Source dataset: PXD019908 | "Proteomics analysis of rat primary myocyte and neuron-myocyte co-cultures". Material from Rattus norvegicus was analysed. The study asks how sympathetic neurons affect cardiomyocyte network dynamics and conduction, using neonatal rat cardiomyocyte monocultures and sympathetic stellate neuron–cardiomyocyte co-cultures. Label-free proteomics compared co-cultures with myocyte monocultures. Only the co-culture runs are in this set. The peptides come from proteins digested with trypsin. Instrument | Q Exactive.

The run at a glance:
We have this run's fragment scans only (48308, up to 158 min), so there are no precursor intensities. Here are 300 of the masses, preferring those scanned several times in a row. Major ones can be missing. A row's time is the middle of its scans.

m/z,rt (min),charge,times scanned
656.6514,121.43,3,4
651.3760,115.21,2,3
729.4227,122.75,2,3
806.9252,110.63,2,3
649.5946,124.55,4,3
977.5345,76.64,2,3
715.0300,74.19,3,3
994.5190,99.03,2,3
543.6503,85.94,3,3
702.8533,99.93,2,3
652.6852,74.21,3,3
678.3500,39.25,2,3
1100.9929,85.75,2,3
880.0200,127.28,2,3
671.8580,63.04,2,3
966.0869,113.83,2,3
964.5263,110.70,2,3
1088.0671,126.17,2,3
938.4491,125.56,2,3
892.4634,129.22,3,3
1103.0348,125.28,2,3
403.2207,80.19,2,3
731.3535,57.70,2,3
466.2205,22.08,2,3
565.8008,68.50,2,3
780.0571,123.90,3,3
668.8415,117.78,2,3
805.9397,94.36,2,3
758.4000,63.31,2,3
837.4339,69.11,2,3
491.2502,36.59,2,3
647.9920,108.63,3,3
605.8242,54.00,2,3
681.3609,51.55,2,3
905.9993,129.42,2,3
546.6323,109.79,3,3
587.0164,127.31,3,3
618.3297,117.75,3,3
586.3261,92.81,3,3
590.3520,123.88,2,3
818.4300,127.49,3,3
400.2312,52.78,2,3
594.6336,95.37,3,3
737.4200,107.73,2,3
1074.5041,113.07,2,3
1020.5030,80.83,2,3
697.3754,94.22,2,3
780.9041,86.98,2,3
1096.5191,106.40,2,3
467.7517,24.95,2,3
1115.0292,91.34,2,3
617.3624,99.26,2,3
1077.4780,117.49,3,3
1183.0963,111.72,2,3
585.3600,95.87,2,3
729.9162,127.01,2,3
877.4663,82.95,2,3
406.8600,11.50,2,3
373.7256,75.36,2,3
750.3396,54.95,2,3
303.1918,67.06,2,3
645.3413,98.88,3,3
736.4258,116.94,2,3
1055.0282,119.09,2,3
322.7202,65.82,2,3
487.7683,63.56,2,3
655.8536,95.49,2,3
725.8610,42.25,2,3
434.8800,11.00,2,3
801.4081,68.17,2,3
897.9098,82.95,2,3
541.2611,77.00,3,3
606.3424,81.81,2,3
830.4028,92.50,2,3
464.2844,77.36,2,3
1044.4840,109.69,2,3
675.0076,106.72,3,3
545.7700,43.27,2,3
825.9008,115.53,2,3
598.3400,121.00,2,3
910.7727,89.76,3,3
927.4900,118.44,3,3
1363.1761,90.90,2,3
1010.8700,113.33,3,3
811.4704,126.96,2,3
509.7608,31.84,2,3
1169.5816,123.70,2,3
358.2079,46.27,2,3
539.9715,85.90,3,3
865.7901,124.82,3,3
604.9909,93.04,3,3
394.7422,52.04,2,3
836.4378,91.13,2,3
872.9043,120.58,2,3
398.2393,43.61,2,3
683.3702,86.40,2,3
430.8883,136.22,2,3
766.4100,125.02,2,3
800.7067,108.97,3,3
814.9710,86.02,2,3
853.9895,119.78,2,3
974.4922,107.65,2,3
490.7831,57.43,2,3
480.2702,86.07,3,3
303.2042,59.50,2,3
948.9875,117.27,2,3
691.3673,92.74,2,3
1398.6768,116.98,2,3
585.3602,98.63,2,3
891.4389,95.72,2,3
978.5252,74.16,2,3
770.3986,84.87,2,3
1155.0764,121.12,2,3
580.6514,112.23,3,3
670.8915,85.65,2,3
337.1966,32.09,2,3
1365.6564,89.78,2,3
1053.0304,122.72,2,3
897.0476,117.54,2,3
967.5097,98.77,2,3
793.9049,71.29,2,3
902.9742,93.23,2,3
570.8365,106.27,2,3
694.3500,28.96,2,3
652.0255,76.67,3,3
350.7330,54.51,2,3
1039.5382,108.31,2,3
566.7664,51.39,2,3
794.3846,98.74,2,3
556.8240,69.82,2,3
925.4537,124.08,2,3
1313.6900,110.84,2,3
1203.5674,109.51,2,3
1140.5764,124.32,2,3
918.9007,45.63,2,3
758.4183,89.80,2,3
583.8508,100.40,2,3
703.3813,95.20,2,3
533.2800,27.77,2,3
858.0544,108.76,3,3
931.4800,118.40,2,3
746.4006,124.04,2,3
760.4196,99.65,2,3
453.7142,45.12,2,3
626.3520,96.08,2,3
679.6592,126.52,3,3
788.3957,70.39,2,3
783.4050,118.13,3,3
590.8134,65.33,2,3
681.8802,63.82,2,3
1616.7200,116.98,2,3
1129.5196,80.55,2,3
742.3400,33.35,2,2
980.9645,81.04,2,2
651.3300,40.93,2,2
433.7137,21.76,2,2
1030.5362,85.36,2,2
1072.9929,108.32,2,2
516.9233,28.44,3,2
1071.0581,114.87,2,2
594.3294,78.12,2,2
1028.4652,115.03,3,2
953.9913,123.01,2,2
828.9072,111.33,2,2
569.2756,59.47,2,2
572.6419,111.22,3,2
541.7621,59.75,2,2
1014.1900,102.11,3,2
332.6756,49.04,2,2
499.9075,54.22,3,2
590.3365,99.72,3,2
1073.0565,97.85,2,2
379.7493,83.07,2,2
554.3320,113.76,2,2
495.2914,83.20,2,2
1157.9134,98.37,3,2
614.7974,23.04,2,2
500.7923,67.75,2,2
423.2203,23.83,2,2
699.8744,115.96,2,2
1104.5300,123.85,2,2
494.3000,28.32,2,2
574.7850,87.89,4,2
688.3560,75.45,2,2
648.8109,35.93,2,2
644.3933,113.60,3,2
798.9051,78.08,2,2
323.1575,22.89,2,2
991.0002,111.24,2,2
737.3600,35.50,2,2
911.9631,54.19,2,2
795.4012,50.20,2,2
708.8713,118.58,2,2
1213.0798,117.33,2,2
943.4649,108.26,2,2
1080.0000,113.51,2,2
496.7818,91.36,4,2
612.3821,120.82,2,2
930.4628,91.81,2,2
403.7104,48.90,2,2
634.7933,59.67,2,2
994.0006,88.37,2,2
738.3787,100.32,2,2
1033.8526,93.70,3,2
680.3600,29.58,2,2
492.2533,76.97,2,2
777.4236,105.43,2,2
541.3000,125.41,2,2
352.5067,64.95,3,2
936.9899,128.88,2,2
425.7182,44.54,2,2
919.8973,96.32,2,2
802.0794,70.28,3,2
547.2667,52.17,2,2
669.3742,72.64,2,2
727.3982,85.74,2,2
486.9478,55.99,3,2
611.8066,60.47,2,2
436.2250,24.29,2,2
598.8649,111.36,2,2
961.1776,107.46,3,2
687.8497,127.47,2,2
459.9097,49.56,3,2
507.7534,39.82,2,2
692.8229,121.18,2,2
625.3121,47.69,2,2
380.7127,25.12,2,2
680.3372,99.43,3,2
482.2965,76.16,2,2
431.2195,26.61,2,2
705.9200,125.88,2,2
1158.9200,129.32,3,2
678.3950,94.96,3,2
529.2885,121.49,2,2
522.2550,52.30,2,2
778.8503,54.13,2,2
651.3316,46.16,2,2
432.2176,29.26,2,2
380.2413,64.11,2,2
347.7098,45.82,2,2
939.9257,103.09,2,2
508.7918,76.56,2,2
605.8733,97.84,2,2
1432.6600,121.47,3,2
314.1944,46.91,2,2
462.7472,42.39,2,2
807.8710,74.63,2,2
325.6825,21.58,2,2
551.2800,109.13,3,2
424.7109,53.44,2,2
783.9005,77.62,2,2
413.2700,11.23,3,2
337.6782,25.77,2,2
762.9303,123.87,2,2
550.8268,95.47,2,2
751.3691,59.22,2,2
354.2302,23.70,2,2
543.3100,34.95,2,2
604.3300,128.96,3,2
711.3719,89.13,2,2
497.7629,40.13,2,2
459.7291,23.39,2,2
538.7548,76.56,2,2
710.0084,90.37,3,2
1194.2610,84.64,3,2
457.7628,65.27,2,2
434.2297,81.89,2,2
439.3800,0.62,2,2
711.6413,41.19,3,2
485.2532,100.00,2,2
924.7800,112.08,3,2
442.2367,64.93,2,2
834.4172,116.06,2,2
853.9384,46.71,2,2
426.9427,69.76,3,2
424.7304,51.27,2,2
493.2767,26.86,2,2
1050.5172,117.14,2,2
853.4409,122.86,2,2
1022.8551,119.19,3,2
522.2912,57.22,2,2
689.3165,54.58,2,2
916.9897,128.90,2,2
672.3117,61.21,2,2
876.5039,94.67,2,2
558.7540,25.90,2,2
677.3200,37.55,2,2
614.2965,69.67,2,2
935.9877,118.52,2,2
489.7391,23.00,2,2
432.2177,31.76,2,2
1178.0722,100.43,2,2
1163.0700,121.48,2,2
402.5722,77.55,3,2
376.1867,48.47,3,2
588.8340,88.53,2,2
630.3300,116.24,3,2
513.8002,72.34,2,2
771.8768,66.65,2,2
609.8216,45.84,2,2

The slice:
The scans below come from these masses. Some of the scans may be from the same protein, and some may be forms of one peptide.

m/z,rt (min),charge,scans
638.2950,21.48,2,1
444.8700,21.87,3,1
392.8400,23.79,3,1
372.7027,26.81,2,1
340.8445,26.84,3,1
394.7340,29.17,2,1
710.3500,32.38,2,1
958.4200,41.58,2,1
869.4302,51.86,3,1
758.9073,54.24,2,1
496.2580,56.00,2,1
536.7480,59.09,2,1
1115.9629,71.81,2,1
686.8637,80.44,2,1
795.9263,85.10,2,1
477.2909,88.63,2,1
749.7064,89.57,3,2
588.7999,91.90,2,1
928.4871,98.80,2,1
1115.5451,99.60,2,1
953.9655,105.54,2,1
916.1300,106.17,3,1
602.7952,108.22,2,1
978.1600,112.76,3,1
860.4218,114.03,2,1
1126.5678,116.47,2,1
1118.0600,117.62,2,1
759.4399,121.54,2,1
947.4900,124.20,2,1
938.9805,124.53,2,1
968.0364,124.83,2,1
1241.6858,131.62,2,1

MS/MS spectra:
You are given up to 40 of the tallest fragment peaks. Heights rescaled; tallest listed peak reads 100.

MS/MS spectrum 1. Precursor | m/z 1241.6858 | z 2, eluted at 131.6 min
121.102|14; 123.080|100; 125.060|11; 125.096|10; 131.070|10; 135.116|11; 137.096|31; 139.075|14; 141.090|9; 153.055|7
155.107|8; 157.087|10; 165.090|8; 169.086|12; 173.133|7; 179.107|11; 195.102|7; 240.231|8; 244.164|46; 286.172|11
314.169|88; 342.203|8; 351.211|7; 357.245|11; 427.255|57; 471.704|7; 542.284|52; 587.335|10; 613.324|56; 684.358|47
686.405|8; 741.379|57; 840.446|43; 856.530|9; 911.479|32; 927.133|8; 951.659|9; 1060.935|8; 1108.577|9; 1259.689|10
Peptide matches:
1. (+27.99)-TALLDAAGVASLLTTAEAVVTEIPK: high
Source protein: 60 kDa heat shock protein, mitochondrial (Hspd1, P63039)
Peak labels:
244.164 y2
286.172 a3
314.169 b3
342.203 LLD internal
357.245 y3
427.255 b4
542.284 b5
587.335 y5
613.324 b6
684.358 b7
686.405 y6
741.379 b8
840.446 b9
856.530 y8
911.479 b10

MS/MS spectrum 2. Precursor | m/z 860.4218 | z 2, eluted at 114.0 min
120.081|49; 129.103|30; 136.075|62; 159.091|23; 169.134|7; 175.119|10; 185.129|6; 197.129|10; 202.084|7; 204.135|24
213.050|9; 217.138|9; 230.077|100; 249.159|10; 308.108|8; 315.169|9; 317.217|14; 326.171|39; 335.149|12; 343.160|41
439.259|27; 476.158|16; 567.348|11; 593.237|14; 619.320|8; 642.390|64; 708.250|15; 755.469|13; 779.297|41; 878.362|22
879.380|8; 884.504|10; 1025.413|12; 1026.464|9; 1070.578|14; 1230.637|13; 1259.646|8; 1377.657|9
Peptide matches:
1. DNLFC(+57.02)WEIPVEIKG: very high
Source protein: NPC intracellular cholesterol transporter 2 (Npc2, F7FJQ3)
Peak labels:
120.081 immonium F
159.091 immonium W
169.134 PV-CO internal
197.129 PV internal
202.084 a2
204.135 y2
213.050 b2-NH3
230.077 b2
308.108 FC(+57.02) internal
315.169 a3
317.217 y3
326.171 PVE internal
343.160 b3
476.158 C(+57.02)WE internal
567.348 PVEIK internal
642.390 y6
755.469 y7
884.504 y8
1070.578 y9
1230.637 y10

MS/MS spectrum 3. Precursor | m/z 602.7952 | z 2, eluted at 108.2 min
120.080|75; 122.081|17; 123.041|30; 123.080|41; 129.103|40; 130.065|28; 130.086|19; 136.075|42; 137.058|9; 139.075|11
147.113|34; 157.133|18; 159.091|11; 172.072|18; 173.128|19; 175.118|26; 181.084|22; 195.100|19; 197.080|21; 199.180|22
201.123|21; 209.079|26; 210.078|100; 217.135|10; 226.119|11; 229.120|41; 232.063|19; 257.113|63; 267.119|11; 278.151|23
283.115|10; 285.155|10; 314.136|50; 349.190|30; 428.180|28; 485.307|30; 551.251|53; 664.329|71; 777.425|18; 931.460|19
Peptide matches:
1. (+27.99)-DIGNIISDAMK: high
Source protein: 60 kDa heat shock protein, mitochondrial (Hspd1, P63039)
Peak labels:
129.103 y1-H2O
130.086 y1-NH3
147.113 y1
229.120 a2
257.113 b2
267.119 y5-H2O++
278.151 y2
285.155 IGN internal
314.136 b3
349.190 y3
428.180 b4
551.251 y5
664.329 y6
777.425 y7
931.460 y9-NH3

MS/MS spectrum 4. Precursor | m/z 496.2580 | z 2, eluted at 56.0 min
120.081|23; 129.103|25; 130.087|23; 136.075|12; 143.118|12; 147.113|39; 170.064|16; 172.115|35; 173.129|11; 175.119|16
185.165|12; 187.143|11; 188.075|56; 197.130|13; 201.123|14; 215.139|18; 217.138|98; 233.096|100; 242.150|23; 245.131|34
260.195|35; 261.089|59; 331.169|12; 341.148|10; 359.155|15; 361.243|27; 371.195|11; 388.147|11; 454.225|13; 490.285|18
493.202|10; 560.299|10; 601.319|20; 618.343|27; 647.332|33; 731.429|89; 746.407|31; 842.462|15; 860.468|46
Peptide matches:
1. MELQETIK: very high
Source protein: NADH dehydrogenase [ubiquinone] 1 alpha subcomplex subunit 6 (Ndufa6, D4A3V2)
Peak labels:
129.103 y1-H2O
130.087 y1-NH3
147.113 y1
187.143 TI-CO internal
197.130 TI-H2O internal
215.139 TI internal
233.096 a2
242.150 LQ internal
260.195 y2
261.089 b2
359.155 QET internal
361.243 y3
490.285 y4
601.319 y5-NH3
618.343 y5
731.429 y6
842.462 y7-H2O
860.468 y7

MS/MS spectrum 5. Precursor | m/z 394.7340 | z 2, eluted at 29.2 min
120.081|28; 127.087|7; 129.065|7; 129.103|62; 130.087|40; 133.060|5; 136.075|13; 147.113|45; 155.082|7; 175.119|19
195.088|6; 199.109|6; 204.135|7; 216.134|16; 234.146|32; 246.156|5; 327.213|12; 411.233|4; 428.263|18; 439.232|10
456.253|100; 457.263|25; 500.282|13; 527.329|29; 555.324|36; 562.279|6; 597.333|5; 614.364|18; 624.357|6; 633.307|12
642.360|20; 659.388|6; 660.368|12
Peptide matches:
1. KSNKPSK: low
2. RGLEVSK: very low
More than one sequence is compatible with the scan.
Source protein: Zinc finger protein 106 (Zfp106, A0A0G2K2F8), if the peptide is right
Peak labels under the best match:
129.103 y1-H2O
130.087 y1-NH3
147.113 y1
199.109 b2-NH3
216.134 b2
234.146 y2
527.329 a5
555.324 b5
614.364 a6
624.357 b6-H2O
642.360 b6
660.368 y6

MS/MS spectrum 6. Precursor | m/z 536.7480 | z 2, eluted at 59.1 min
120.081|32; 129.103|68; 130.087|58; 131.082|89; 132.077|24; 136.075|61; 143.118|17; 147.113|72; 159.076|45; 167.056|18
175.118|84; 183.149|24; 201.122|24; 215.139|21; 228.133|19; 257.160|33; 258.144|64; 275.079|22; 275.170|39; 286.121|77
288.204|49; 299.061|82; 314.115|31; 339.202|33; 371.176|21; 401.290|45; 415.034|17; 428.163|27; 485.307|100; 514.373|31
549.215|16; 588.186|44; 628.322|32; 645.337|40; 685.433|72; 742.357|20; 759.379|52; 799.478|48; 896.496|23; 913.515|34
Peptide matches:
1. C(+39.99)GINC(+57.02)PIQK: moderate
Source protein: NPC intracellular cholesterol transporter 2 (Npc2, F7FJQ3), if the peptide is right
Peak labels:
129.103 y1-H2O
130.087 y1-NH3
147.113 y1
257.160 y2-H2O
258.144 y2-NH3
275.170 y2
286.121 a3
314.115 b3
339.202 PIQ internal
371.176 C(+57.02)PI internal
428.163 b4
485.307 y4
588.186 b5
628.322 y5-NH3
645.337 y5
742.357 y6-NH3
759.379 y6

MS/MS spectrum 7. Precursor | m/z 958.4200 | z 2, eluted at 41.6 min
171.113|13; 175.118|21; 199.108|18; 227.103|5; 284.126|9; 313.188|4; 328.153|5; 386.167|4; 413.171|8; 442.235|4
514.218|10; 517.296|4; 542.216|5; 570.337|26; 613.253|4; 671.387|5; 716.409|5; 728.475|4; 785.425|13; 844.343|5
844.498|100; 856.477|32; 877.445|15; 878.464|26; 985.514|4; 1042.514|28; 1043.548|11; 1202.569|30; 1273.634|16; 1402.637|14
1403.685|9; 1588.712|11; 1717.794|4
Peptide matches:
1. TPEGEEAC(+57.02)GEANTPQAVR: high
Source protein: Vasorin (Vasn, D3ZAE6)
Peak labels:
171.113 a2
175.118 y1
199.108 b2
227.103 PE internal
284.126 PEG internal
328.153 b3
413.171 PEGE internal
514.218 b5
542.216 PEGEE internal
570.337 y5
613.253 PEGEEA internal
671.387 y6
785.425 y7
856.477 y8
985.514 y9
1042.514 y10
1202.569 y11
1402.637 y13
1588.712 y15

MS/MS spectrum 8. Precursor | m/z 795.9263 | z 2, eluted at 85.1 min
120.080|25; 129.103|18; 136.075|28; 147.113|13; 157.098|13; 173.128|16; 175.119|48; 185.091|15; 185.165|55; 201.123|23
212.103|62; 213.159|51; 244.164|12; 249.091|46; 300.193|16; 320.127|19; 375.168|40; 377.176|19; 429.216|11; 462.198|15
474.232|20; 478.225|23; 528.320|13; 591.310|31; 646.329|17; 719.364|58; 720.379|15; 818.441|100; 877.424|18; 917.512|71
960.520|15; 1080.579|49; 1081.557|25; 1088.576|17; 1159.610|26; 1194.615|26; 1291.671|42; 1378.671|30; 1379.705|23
Peptide matches:
1. VLSPNYVVQLTSDR: very high
Source protein: Polynucleotide 5'-hydroxyl-kinase NOL9 (Nol9, A0A8I5YBW7)
Peak labels:
136.075 immonium Y
157.098 SP-CO internal
173.128 LS-CO internal
175.119 y1
185.091 SP internal
185.165 a2
201.123 LS internal
212.103 PN internal
213.159 b2
300.193 b3
375.168 PNY internal
377.176 y3
462.198 SPNY internal
474.232 PNYV internal
478.225 y4
591.310 y5
646.329 y11++
719.364 y6
818.441 y7
917.512 y8
1080.579 y9
1194.615 y10
1291.671 y11
1378.671 y12

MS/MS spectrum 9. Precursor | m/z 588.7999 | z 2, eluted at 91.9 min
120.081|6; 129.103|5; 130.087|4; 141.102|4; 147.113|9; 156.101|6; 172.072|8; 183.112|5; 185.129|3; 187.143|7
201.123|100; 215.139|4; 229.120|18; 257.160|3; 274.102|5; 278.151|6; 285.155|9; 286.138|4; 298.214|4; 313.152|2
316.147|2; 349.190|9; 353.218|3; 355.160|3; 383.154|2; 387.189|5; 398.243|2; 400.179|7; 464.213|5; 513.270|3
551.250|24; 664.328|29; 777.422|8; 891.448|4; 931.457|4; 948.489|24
Relative to scan 3, this peptide measures about 27.99 Da lighter. Shared peaks include that scan's y1, y2, y3, y5, y6 and y7. Shifted by that mass: scan 3's b2 to 229.120, b3 to 286.138, b4 to 400.179.
Peptide matches:
1. DIGNIISDAMK: very high
Source protein: 60 kDa heat shock protein, mitochondrial (Hspd1, P63039)
Peak labels:
129.103 y1-H2O
130.087 y1-NH3
147.113 y1
172.072 GN internal
201.123 a2
229.120 b2
274.102 SDA internal
278.151 y2
285.155 IGN internal
286.138 b3
349.190 y3
383.154 b4-NH3
387.189 ISDA internal
400.179 b4
464.213 y4
513.270 b5
551.250 y5
664.328 y6
777.422 y7
891.448 y8
931.457 y9-NH3
948.489 y9

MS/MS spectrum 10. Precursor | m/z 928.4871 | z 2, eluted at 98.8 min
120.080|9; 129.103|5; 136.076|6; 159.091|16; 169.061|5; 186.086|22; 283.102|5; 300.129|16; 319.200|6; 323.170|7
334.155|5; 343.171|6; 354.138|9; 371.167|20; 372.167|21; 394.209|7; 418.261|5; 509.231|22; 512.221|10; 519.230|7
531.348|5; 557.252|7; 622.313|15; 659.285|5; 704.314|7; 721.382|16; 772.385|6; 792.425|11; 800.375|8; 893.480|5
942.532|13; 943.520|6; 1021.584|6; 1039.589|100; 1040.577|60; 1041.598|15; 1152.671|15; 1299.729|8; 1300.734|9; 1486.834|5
Peptide matches:
1. GQNAWFLPPQADIVATK: very high
Source protein: Amino acid transporter heavy chain SLC3A2 (Slc3a2, Q794F9)
Peak labels:
120.080 immonium F
129.103 y1-H2O
159.091 immonium W
169.061 b2-NH3
186.086 b2
283.102 b3-NH3
300.129 b3
319.200 y3
323.170 PPQ internal
334.155 WF internal
343.171 a4
354.138 b4-NH3
371.167 b4
372.167 NAW internal
394.209 PPQA internal
418.261 y4
531.348 y5
557.252 b5
704.314 b6
800.375 b7-NH3
942.532 y9
1021.584 y10-H2O
1039.589 y10
1152.671 y11
1299.729 y12
1300.734 y12 13C

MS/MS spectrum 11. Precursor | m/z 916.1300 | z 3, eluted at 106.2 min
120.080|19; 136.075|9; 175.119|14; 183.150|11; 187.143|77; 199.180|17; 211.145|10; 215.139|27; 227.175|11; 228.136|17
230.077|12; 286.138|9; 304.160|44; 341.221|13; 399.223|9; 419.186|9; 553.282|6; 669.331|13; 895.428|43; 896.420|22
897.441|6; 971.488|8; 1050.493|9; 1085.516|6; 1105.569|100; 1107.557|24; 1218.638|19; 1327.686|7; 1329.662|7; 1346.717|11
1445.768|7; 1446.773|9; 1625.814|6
Peptide matches:
1. TLNDDENVDGLLVQLPLPEHIDER via the M+2 peak: moderate
Source protein: methenyltetrahydrofolate cyclohydrolase (Mthfd2, A0A8I6GID3), if the peptide is right
Peak labels:
175.119 y1
183.150 LP-CO internal
187.143 a2
199.180 LL-CO internal
211.145 LP internal
215.139 b2
227.175 LL internal
228.136 LN internal
230.077 ND internal
286.138 DGL internal
304.160 y2
399.223 DGLL internal
419.186 y3
553.282 y9++
669.331 y5
895.428 y7
1105.569 y9
1218.638 y10
1329.662 y11-NH3
1346.717 y11
1445.768 y12
1446.773 y12 13C

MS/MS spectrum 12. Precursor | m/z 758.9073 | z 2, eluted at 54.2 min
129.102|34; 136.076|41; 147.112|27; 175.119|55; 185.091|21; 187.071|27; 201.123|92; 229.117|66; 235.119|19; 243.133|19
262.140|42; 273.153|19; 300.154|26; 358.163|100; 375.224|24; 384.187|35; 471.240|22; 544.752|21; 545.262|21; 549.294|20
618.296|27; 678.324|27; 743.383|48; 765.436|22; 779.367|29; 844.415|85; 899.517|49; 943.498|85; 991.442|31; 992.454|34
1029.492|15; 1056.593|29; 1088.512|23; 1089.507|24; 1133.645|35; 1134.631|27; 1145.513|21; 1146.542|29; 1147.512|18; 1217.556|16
Peptide matches:
1. PSAQPHPSGGLIIDK: very high
Source protein: PDZ and LIM domain protein 1 (Pdlim1, P52944)
Peak labels:
129.102 y1-H2O
147.112 y1
185.091 b2
262.140 y2
375.224 y3
384.187 b4
618.296 b6
899.517 y9
1029.492 b11
1133.645 y11

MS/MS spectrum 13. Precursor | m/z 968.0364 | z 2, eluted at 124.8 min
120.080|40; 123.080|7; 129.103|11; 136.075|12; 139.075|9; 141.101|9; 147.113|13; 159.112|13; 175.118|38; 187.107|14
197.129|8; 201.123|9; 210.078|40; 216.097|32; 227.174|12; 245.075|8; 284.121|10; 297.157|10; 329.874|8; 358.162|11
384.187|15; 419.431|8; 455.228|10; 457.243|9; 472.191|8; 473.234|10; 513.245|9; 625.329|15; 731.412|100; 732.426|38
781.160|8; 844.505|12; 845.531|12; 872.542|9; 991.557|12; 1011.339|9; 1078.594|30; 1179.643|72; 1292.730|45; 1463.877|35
Peptide matches:
1. SVSQAGLLTSFIPAQFLR: very high
Source protein: Amino acid transporter heavy chain SLC3A2 (Slc3a2, Q794F9)
Peak labels:
120.080 immonium F
159.112 a2
175.118 y1
187.107 b2
216.097 SQ internal
227.174 LL internal
297.157 PAQ internal
384.187 b4-H2O
455.228 b5-H2O
473.234 b5
625.329 b7-H2O
731.412 y6
844.505 y7
991.557 y8
1078.594 y9
1179.643 y10
1292.730 y11

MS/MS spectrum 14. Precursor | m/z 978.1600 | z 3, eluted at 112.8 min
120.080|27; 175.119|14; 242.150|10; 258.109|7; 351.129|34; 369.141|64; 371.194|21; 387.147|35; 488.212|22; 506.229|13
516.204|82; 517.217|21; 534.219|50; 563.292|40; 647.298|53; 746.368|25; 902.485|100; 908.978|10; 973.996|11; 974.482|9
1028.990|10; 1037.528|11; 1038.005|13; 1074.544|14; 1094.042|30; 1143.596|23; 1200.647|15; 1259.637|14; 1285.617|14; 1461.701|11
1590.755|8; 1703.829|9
Peptide matches:
1. (-17.03)-QSTSFLVLQEILESDGKGDPNKPSGFR: very high
Source protein: PDZ and LIM domain protein 1 (Pdlim1, P52944)
Peak labels:
120.080 immonium F
175.119 y1
242.150 LQ internal
258.109 QE internal
369.141 b4-H2O
371.194 LQE internal
387.147 b4
516.204 b5-H2O
534.219 b5
563.292 y5
647.298 b6
746.368 b7
902.485 y8
908.978 y17++
1028.990 y19-NH3++
1037.528 y19++
1074.544 y10
1094.042 y20++
1143.596 y21++
1259.637 y12
1461.701 y14
1590.755 y15
1703.829 y16

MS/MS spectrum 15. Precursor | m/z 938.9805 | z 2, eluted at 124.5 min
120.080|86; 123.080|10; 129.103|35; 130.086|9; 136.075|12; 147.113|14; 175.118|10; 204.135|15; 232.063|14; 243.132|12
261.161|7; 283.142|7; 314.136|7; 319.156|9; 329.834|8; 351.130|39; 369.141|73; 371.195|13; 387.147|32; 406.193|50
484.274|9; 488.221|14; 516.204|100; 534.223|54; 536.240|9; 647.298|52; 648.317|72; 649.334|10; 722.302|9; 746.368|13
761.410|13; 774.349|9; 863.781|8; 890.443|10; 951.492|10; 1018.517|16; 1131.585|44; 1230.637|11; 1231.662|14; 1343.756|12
Against scan 14, this peptide measures about 1055.51 Da lighter. Shared peaks include that scan's b4, b5, b6 and b7. Shifted by that mass: that scan's y14 to 406.193 (y4 here), y16 to 648.317 (y6 here).
Peptide matches:
1. (-17.03)-QSTSFLVLQEILESDGK: very high
Source protein: PDZ and LIM domain protein 1 (Pdlim1, P52944)
Peak labels:
120.080 immonium F
129.103 y1-H2O
130.086 y1-NH3
147.113 y1
204.135 y2
243.132 EI internal
261.161 FL internal
319.156 y3
369.141 b4-H2O
387.147 b4
406.193 y4
484.274 LQEI internal
516.204 b5-H2O
534.223 b5
647.298 b6
648.317 y6
746.368 b7
761.410 y7
890.443 y8
1018.517 y9
1131.585 y10
1230.637 y11
1343.756 y12

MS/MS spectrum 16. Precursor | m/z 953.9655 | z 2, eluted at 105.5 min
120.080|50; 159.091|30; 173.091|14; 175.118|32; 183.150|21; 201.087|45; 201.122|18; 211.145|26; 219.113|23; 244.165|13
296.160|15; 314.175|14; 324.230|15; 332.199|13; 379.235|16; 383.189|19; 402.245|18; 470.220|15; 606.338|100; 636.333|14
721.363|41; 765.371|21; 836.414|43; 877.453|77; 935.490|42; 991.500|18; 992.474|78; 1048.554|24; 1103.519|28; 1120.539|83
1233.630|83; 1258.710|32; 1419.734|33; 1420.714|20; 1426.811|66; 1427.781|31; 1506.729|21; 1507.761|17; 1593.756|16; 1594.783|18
Peptide matches:
1. EALSSWLQDGVDGFQVR: very high
Source protein: Amino acid transporter heavy chain SLC3A2 (Slc3a2, Q794F9)
Peak labels:
120.080 immonium F
159.091 immonium W
173.091 a2
175.118 y1
201.087 b2
201.122 LS internal
296.160 b3-H2O
314.175 b3
383.189 b4-H2O
402.245 y3
470.220 b5-H2O
606.338 y5
721.363 y6
877.453 y8
992.474 y9
1103.519 y10-NH3
1120.539 y10
1233.630 y11
1506.729 y13
1593.756 y14

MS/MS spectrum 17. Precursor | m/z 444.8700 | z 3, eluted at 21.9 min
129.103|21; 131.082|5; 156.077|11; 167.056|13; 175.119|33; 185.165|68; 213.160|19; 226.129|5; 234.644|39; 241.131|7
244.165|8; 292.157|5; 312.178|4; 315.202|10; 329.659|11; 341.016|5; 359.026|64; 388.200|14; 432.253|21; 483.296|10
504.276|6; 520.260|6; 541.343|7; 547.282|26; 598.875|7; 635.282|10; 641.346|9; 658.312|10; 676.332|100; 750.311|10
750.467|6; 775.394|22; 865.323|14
Peptide matches:
1. TRFDDDDHRR: high
Source protein: Lupus La protein homolog (Ssb, P38656)
Peak labels:
175.119 y1
226.129 y3-NH3++
234.644 y3++
241.131 b2-NH3
292.157 y4++
388.200 b3-NH3
520.260 b4
635.282 b5
750.311 b6
865.323 b7

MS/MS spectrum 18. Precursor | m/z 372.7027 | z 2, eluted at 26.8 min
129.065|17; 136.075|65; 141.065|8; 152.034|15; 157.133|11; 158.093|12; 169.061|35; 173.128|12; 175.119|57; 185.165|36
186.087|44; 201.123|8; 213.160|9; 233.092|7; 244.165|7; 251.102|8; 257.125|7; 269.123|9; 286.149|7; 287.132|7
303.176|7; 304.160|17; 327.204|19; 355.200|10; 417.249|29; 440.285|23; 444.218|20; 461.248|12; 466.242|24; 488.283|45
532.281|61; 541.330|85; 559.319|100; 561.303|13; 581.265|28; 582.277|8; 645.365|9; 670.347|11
Peptide matches:
1. GQAALER: very high
Source protein: Large ribosomal subunit protein uL13 (Rpl13a, P35427)
Peak labels:
158.093 a2
169.061 b2-NH3
175.119 y1
186.087 b2
257.125 b3
286.149 y2-H2O
287.132 y2-NH3
304.160 y2
417.249 y3
488.283 y4
559.319 y5
670.347 y6-NH3

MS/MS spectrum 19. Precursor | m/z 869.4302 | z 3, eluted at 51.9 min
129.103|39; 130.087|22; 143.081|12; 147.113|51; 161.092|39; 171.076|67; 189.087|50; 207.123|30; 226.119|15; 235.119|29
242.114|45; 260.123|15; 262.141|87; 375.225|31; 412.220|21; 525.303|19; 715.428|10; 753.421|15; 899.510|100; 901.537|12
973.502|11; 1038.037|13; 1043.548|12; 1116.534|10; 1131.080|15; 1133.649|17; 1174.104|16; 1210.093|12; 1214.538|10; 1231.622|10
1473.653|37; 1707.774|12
Compared with scan 12, the neutral mass is about 1089.47 Da heavier. Recurring here: scan 12's y1, y2, y3, y9 and y11. Moved by the same mass: that scan's b4 to 1473.653 (b15 here), b6 to 1707.774 (b17 here).
Peptide matches:
1. TSASGEEANSRPSAQPHPSGGLIIDK: high
Source protein: PDZ and LIM domain protein 1 (Pdlim1, P52944)
Peak labels:
129.103 y1-H2O
130.087 y1-NH3
147.113 y1
161.092 a2
171.076 b2-H2O
189.087 b2
207.123 PH-CO internal
226.119 QP internal
235.119 PH internal
242.114 b3-H2O
260.123 b3
262.141 y2
375.225 y3
412.220 PSGGL internal
525.303 PSGGLI internal
715.428 y7
899.510 y9
1116.534 b23++
1133.649 y11
1174.104 y23++
1473.653 b15
1707.774 b17

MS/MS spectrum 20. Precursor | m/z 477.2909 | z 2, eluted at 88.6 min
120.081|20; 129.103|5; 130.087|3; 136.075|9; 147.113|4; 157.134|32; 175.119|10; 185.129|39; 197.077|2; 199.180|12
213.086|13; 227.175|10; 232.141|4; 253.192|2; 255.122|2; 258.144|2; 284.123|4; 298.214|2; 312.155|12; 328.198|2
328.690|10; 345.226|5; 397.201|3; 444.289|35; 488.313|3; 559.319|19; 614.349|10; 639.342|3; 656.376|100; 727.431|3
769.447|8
Peptide matches:
1. ALIPDVLGR: very high
Source protein: T-complex protein 1 subunit eta (Cct7, A0A8I6AR12)
Peak labels:
157.134 a2
175.119 y1
185.129 b2
199.180 LI-CO internal
213.086 PD internal
227.175 LI internal
232.141 y2
298.214 b3
312.155 PDV internal
328.198 y3-NH3
328.690 y6++
345.226 y3
444.289 y4
559.319 y5
639.342 y6-NH3
656.376 y6
769.447 y7

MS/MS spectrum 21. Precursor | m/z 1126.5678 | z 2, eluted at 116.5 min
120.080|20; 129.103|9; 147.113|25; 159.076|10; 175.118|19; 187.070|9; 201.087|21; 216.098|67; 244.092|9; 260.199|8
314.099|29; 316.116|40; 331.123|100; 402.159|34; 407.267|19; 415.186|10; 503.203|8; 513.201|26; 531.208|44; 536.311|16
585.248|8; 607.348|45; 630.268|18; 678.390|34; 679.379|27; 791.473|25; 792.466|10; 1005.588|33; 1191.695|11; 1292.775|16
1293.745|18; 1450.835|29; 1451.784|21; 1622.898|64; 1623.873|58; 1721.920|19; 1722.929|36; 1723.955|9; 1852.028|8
Peptide matches:
1. SQDAEVGDGTTSVTLLAAEFLK: very high
Source protein: T-complex protein 1 subunit eta (Cct7, A0A8I6AR12)
Peak labels:
120.080 immonium F
129.103 y1-H2O
147.113 y1
159.076 GT internal
187.070 DA internal
201.087 AE internal
216.098 b2
244.092 QD internal
260.199 y2
314.099 b3-NH3
316.116 DAE internal
331.123 b3
402.159 b4
407.267 y3
415.186 DAEV internal
513.201 b5-H2O
531.208 b5
536.311 y4
607.348 y5
630.268 b6
678.390 y6
791.473 y7
1005.588 y9
1191.695 y11
1450.835 y14
1721.920 y17
1722.929 y17 13C

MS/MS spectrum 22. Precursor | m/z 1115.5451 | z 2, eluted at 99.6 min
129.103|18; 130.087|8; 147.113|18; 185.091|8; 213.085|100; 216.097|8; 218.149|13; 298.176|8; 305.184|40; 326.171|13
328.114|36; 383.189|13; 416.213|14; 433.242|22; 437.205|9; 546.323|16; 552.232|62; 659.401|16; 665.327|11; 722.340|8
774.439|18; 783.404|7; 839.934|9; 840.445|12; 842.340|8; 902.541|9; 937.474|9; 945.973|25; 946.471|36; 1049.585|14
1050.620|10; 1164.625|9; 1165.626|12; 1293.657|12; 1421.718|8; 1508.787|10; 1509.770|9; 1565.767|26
Peptide matches:
1. (-17.03)-QIDPDLGSQEDFKDLLQSAK: very high
Source protein: Amino acid transporter heavy chain SLC3A2 (Slc3a2, Q794F9)
Peak labels:
129.103 y1-H2O
130.087 y1-NH3
147.113 y1
185.091 DP-CO internal
213.085 DP internal
216.097 SQ internal
218.149 y2
305.184 y3
326.171 IDP internal
328.114 DPD internal
416.213 y4-NH3
433.242 y4
437.205 b4
546.323 y5
552.232 b5
659.401 y6
665.327 b6
722.340 b7
774.439 y7
783.404 y14++
839.934 y15++
902.541 y8
937.474 y17-NH3++
945.973 y17++
946.471 y17++ 13C
1049.585 y9
1164.625 y10
1165.626 y10 13C
1293.657 y11
1421.718 y12
1508.787 y13
1565.767 y14

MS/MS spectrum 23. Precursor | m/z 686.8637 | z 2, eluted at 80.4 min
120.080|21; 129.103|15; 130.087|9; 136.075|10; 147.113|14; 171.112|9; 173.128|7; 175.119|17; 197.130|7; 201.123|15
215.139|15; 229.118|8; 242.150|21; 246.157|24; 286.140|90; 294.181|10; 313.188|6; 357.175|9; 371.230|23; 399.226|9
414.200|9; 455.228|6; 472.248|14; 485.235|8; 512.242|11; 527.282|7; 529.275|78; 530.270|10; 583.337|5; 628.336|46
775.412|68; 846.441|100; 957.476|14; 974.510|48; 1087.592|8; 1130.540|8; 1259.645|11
Peptide matches:
1. IGDLQAFVGPEAR: very high
Source protein: Amino acid transporter heavy chain SLC3A2 (Slc3a2, Q794F9)
Peak labels:
120.080 immonium F
171.112 b2
175.119 y1
201.123 DL-CO internal
229.118 DL internal
242.150 LQ internal
246.157 y2
286.140 b3
313.188 LQA internal
357.175 DLQ internal
371.230 a4
399.226 b4
414.200 GDLQ internal
455.228 y4-NH3
472.248 y4
512.242 y5-NH3
527.282 b5
529.275 y5
628.336 y6
775.412 y7
846.441 y8
957.476 y9-NH3
974.510 y9
1087.592 y10
1259.645 y12

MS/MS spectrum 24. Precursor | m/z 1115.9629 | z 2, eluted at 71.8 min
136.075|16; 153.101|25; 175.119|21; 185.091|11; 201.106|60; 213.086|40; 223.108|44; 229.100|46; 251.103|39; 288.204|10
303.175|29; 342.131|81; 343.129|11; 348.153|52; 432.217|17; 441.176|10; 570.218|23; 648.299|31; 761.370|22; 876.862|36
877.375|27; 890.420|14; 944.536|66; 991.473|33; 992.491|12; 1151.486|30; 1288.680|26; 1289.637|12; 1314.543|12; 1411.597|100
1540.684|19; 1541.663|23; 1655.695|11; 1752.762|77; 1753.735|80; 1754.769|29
Peptide matches:
1. SYPMPDEPYC(+57.02)TELSEEQR: very high
Source protein: Cytochrome c oxidase subunit 4 isoform 2, mitochondrial (Cox4i2, Q91Y94)
Peak labels:
136.075 immonium Y
175.119 y1
185.091 PD-CO internal
201.106 PM-CO internal
213.086 PD internal
223.108 a2
229.100 PM internal
251.103 b2
303.175 y2
342.131 PDE internal
348.153 b3
432.217 y3
441.176 PMPD internal
570.218 PMPDE internal
648.299 y5
761.370 y6
876.862 y14++
890.420 y7
991.473 y8
1151.486 y9
1314.543 y10
1411.597 y11
1540.684 y12
1655.695 y13
1752.762 y14

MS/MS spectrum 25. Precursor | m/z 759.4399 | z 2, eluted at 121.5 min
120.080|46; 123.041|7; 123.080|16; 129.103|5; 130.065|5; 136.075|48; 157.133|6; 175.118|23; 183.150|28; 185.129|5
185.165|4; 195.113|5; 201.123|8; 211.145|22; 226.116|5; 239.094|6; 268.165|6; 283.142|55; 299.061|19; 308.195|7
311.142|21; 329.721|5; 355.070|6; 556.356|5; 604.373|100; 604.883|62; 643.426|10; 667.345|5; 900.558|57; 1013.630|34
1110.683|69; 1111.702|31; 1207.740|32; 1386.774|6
Peptide matches:
1. YFPPLGSILILER: very high
Source protein: Polynucleotide 5'-hydroxyl-kinase NOL9 (Nol9, A0A8I5YBW7)
Peak labels:
120.080 immonium F
136.075 immonium Y
175.118 y1
183.150 PL-CO internal
195.113 PP internal
201.123 SI internal
211.145 PL internal
268.165 PLG internal
283.142 a2
308.195 PPL internal
311.142 b2
604.373 y11++
643.426 y5
900.558 y8
1013.630 y9
1110.683 y10
1207.740 y11

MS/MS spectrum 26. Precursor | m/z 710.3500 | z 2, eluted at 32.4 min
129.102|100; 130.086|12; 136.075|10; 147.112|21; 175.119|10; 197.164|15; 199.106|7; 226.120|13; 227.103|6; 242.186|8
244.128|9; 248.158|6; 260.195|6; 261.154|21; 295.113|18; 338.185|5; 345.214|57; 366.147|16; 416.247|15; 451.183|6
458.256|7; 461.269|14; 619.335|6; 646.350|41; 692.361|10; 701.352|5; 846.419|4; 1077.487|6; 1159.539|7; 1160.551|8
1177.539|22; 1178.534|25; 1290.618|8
Peptide matches:
1. KITDDQQESLNK via the M+1 peak: low
2. KITDDQQ(+0.98)ESLNK: very low
3. KITDDQ(+0.98)QESLNK: very low
Source protein: Lupus La protein homolog (Ssb, P38656)
Peak labels under the best match:
129.102 y1-H2O
130.086 y1-NH3
147.112 y1
242.186 b2
244.128 y2-NH3
261.154 y2
458.256 b4
461.269 y4
701.352 b6
846.419 y7
1159.539 y10-H2O
1160.551 y10-H2O 13C
1177.539 y10
1178.534 y10 13C
1290.618 y11

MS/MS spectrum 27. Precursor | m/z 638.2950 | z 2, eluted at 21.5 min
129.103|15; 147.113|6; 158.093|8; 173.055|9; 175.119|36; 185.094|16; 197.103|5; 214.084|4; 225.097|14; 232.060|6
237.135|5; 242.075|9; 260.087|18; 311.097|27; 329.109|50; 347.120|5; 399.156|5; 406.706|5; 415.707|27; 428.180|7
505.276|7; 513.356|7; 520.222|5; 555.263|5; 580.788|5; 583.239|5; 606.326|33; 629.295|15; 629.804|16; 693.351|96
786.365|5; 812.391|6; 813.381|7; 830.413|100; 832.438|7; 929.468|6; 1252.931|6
Peptide matches:
1. DGSSVHSTTASAR: high
Source protein: Probable E3 ubiquitin-protein ligase IRF2BPL (Irf2bpl, Q5EIC4)
Peak labels:
158.093 y1-NH3
173.055 b2
175.119 y1
197.103 HS-CO internal
225.097 HS internal
237.135 VH internal
242.075 b3-H2O
260.087 b3
329.109 b4-H2O
347.120 b4
406.706 y8-H2O++
415.707 y8++
428.180 b5-H2O
505.276 y5
580.788 y12++
583.239 b6
606.326 y6
629.295 precursor-H2O++
693.351 y7
812.391 y8-H2O
813.381 y8-NH3
830.413 y8
929.468 y9

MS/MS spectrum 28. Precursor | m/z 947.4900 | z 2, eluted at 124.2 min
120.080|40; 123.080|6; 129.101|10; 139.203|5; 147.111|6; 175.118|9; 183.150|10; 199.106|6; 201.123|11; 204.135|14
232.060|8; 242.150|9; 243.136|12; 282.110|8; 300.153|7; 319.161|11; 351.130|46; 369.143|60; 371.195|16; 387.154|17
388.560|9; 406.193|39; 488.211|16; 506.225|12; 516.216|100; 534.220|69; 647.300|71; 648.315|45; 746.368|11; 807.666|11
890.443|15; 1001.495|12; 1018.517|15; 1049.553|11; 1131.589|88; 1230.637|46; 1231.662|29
Against scan 15, the neutral mass is about 17.02 Da heavier. Shared peaks include scan 15's y2, y3, y4, y6, y8, y9, y10 and y11.
Peptide matches:
1. QSTSFLVLQEILESDGK: very high
Source protein: PDZ and LIM domain protein 1 (Pdlim1, P52944)
Peak labels:
120.080 immonium F
129.101 y1-H2O
147.111 y1
204.135 y2
242.150 LQ internal
243.136 EI internal
319.161 y3
371.195 LQE internal
387.154 b4-NH3
406.193 y4
534.220 b5-NH3
647.300 b6-NH3
648.315 y6
746.368 b7-NH3
890.443 y8
1001.495 y9-NH3
1018.517 y9
1131.589 y10
1230.637 y11

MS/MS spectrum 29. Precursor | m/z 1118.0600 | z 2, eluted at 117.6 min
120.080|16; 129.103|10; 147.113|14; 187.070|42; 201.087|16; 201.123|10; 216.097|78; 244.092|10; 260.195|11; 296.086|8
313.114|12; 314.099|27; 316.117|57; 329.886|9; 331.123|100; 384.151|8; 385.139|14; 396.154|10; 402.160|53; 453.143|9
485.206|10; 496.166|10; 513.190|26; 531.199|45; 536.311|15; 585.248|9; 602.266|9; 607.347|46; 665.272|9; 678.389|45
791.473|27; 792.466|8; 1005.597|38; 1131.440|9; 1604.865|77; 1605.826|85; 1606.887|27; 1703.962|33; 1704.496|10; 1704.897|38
Peptide matches: unidentified

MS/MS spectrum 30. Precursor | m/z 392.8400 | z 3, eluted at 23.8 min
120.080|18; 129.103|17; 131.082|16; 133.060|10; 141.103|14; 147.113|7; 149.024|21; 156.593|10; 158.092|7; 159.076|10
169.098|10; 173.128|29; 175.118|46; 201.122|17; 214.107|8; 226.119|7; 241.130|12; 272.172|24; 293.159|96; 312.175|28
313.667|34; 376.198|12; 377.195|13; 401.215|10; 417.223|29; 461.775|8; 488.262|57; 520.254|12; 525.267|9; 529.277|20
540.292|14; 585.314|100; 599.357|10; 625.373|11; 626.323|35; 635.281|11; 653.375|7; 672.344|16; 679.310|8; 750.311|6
Compared with scan 17, the neutral mass is about 156.09 Da lighter. The peaks in common include that scan's b4, b5, b6 and y1. Shifted by that mass, divided by the ion's charge: scan 17's y3++ to 156.593 (y2++ here), y4++ to 214.107 (y3++ here).
Peptide matches:
1. TRFDDDDHR: very high
Source protein: Lupus La protein homolog (Ssb, P38656)
Peak labels:
120.080 immonium F
156.593 y2++
158.092 y1-NH3
175.118 y1
214.107 y3++
241.130 b2-NH3
312.175 y2
520.254 b4
635.281 b5
750.311 b6
Likely co-fragmented peptide: LSPANQR [z=2] - b2 201.122, y3 417.223, y4 488.262, y5 585.314, y6 672.344

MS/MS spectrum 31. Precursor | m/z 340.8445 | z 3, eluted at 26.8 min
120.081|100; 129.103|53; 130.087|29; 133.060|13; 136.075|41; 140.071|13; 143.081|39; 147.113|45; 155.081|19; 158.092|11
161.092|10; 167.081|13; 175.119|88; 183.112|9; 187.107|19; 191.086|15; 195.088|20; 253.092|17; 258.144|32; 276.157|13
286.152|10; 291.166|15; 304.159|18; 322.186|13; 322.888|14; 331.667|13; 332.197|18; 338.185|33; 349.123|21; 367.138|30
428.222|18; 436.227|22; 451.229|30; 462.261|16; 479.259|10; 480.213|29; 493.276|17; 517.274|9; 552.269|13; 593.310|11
Peptide matches:
1. HDNLLHGSK: very high
Source protein: DNA replication licensing factor MCM3 (Mcm3, D3ZFP4)
Peak labels:
129.103 y1-H2O
130.087 y1-NH3
147.113 y1
253.092 b2
291.166 y3
349.123 b3-H2O
367.138 b3
428.222 y4
480.213 b4
593.310 b5

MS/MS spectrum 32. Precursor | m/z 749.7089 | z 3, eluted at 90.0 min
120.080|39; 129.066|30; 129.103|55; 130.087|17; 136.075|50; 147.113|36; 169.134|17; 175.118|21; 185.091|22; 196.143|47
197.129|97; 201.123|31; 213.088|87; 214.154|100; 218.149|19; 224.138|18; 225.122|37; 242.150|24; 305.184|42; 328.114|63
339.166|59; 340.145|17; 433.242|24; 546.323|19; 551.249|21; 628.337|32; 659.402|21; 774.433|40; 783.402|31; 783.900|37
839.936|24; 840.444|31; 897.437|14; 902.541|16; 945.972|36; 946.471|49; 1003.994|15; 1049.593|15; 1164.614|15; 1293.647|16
Relative to scan 22, this peptide measures about 17.03 Da heavier. Shared peaks include that scan's y7, y8, y9, y10, y11, y14++, y15++ and y17++.
Peptide matches:
1. QIDPDLGSQEDFKDLLQSAK: very high
Source protein: Amino acid transporter heavy chain SLC3A2 (Slc3a2, Q794F9)
Peak labels:
120.080 immonium F
129.103 y1-H2O
130.087 y1-NH3
147.113 y1
185.091 DP-CO internal
201.123 y2-NH3
213.088 DP internal
214.154 a2
218.149 y2
224.138 b2-H2O
225.122 b2-NH3
242.150 b2
305.184 y3
328.114 DPD internal
339.166 b3-H2O
340.145 b3-NH3
433.242 y4
546.323 y5
551.249 b5-H2O
659.402 y6
774.433 y7
783.402 y14++
783.900 y14++ 13C
839.936 y15++
840.444 y15++ 13C
897.437 y16++
902.541 y8
945.972 y17++
946.471 y17++ 13C
1049.593 y9
1164.614 y10
1293.647 y11

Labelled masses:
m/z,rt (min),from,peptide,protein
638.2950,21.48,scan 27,DGSSVHSTTASAR,Irf2bpl
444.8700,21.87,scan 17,TRFDDDDHRR,Ssb
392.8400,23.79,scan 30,TRFDDDDHR,Ssb
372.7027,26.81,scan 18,GQAALER,Rpl13a
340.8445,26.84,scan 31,HDNLLHGSK,Mcm3
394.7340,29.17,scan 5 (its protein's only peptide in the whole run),KSNKPSK (only a guess),"Zfp106, if the peptide is right (rests on one peptide)"
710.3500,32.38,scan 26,KITDDQQESLNK via the M+1 peak (modification uncertain),Ssb
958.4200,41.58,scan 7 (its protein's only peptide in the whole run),TPEGEEAC(+57.02)GEANTPQAVR,Vasn (rests on one peptide)
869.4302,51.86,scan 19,TSASGEEANSRPSAQPHPSGGLIIDK,Pdlim1
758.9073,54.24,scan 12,PSAQPHPSGGLIIDK,Pdlim1
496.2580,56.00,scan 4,MELQETIK,Ndufa6
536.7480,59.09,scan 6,C(+39.99)GINC(+57.02)PIQK (uncertain),"Npc2, if the peptide is right"
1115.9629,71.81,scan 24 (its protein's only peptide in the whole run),SYPMPDEPYC(+57.02)TELSEEQR,Cox4i2 (rests on one peptide)
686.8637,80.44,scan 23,IGDLQAFVGPEAR,Slc3a2
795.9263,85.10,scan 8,VLSPNYVVQLTSDR,Nol9
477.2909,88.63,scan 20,ALIPDVLGR,Cct7
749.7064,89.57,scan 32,QIDPDLGSQEDFKDLLQSAK,Slc3a2
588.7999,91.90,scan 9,DIGNIISDAMK,Hspd1
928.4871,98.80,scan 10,GQNAWFLPPQADIVATK,Slc3a2
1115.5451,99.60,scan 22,(-17.03)-QIDPDLGSQEDFKDLLQSAK,Slc3a2
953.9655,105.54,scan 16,EALSSWLQDGVDGFQVR,Slc3a2
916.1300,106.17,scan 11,TLNDDENVDGLLVQLPLPEHIDER via the M+2 peak (uncertain),"Mthfd2, if the peptide is right"
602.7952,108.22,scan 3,(+27.99)-DIGNIISDAMK,Hspd1
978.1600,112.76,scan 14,(-17.03)-QSTSFLVLQEILESDGKGDPNKPSGFR,Pdlim1
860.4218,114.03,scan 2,DNLFC(+57.02)WEIPVEIKG,Npc2
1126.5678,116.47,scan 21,SQDAEVGDGTTSVTLLAAEFLK,Cct7
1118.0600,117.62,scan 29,unknown,-
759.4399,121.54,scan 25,YFPPLGSILILER,Nol9
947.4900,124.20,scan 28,QSTSFLVLQEILESDGK,Pdlim1
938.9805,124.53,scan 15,(-17.03)-QSTSFLVLQEILESDGK,Pdlim1
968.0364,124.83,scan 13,SVSQAGLLTSFIPAQFLR,Slc3a2
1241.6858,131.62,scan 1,(+27.99)-TALLDAAGVASLLTTAEAVVTEIPK,Hspd1

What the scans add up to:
- Scans 1, 3 and 9: 2 peptides of 60 kDa heat shock protein, mitochondrial (Hspd1, P63039). These scans cover residues 181-191 and 527-551 of its 573 residues.
- Scans 8 and 25: 2 peptides of Polynucleotide 5'-hydroxyl-kinase NOL9 (Nol9, A0A8I5YBW7). These scans cover residues 233-245 and 442-455 of its 715 residues.
- Scans 10, 13, 16, 22, 23 and 32: 5 peptides of Amino acid transporter heavy chain SLC3A2 (Slc3a2, Q794F9). These scans cover residues 120-132, 172-191, 207-223, 226-242 and 328-345 of its 527 residues.
- Scans 12, 14, 15, 19 and 28: 4 peptides of PDZ and LIM domain protein 1 (Pdlim1, P52944). These scans cover residues 165-190 and 210-236 of its 327 residues.
- Scans 17, 26 and 30: 3 peptides of Lupus La protein homolog (Ssb, P38656). These scans cover residues 316-327 and 377-386 of its 415 residues.
- Scans 20 and 21: 2 peptides of T-complex protein 1 subunit eta (Cct7, A0A8I6AR12). These scans cover residues 85-106 and 336-344 of its 544 residues.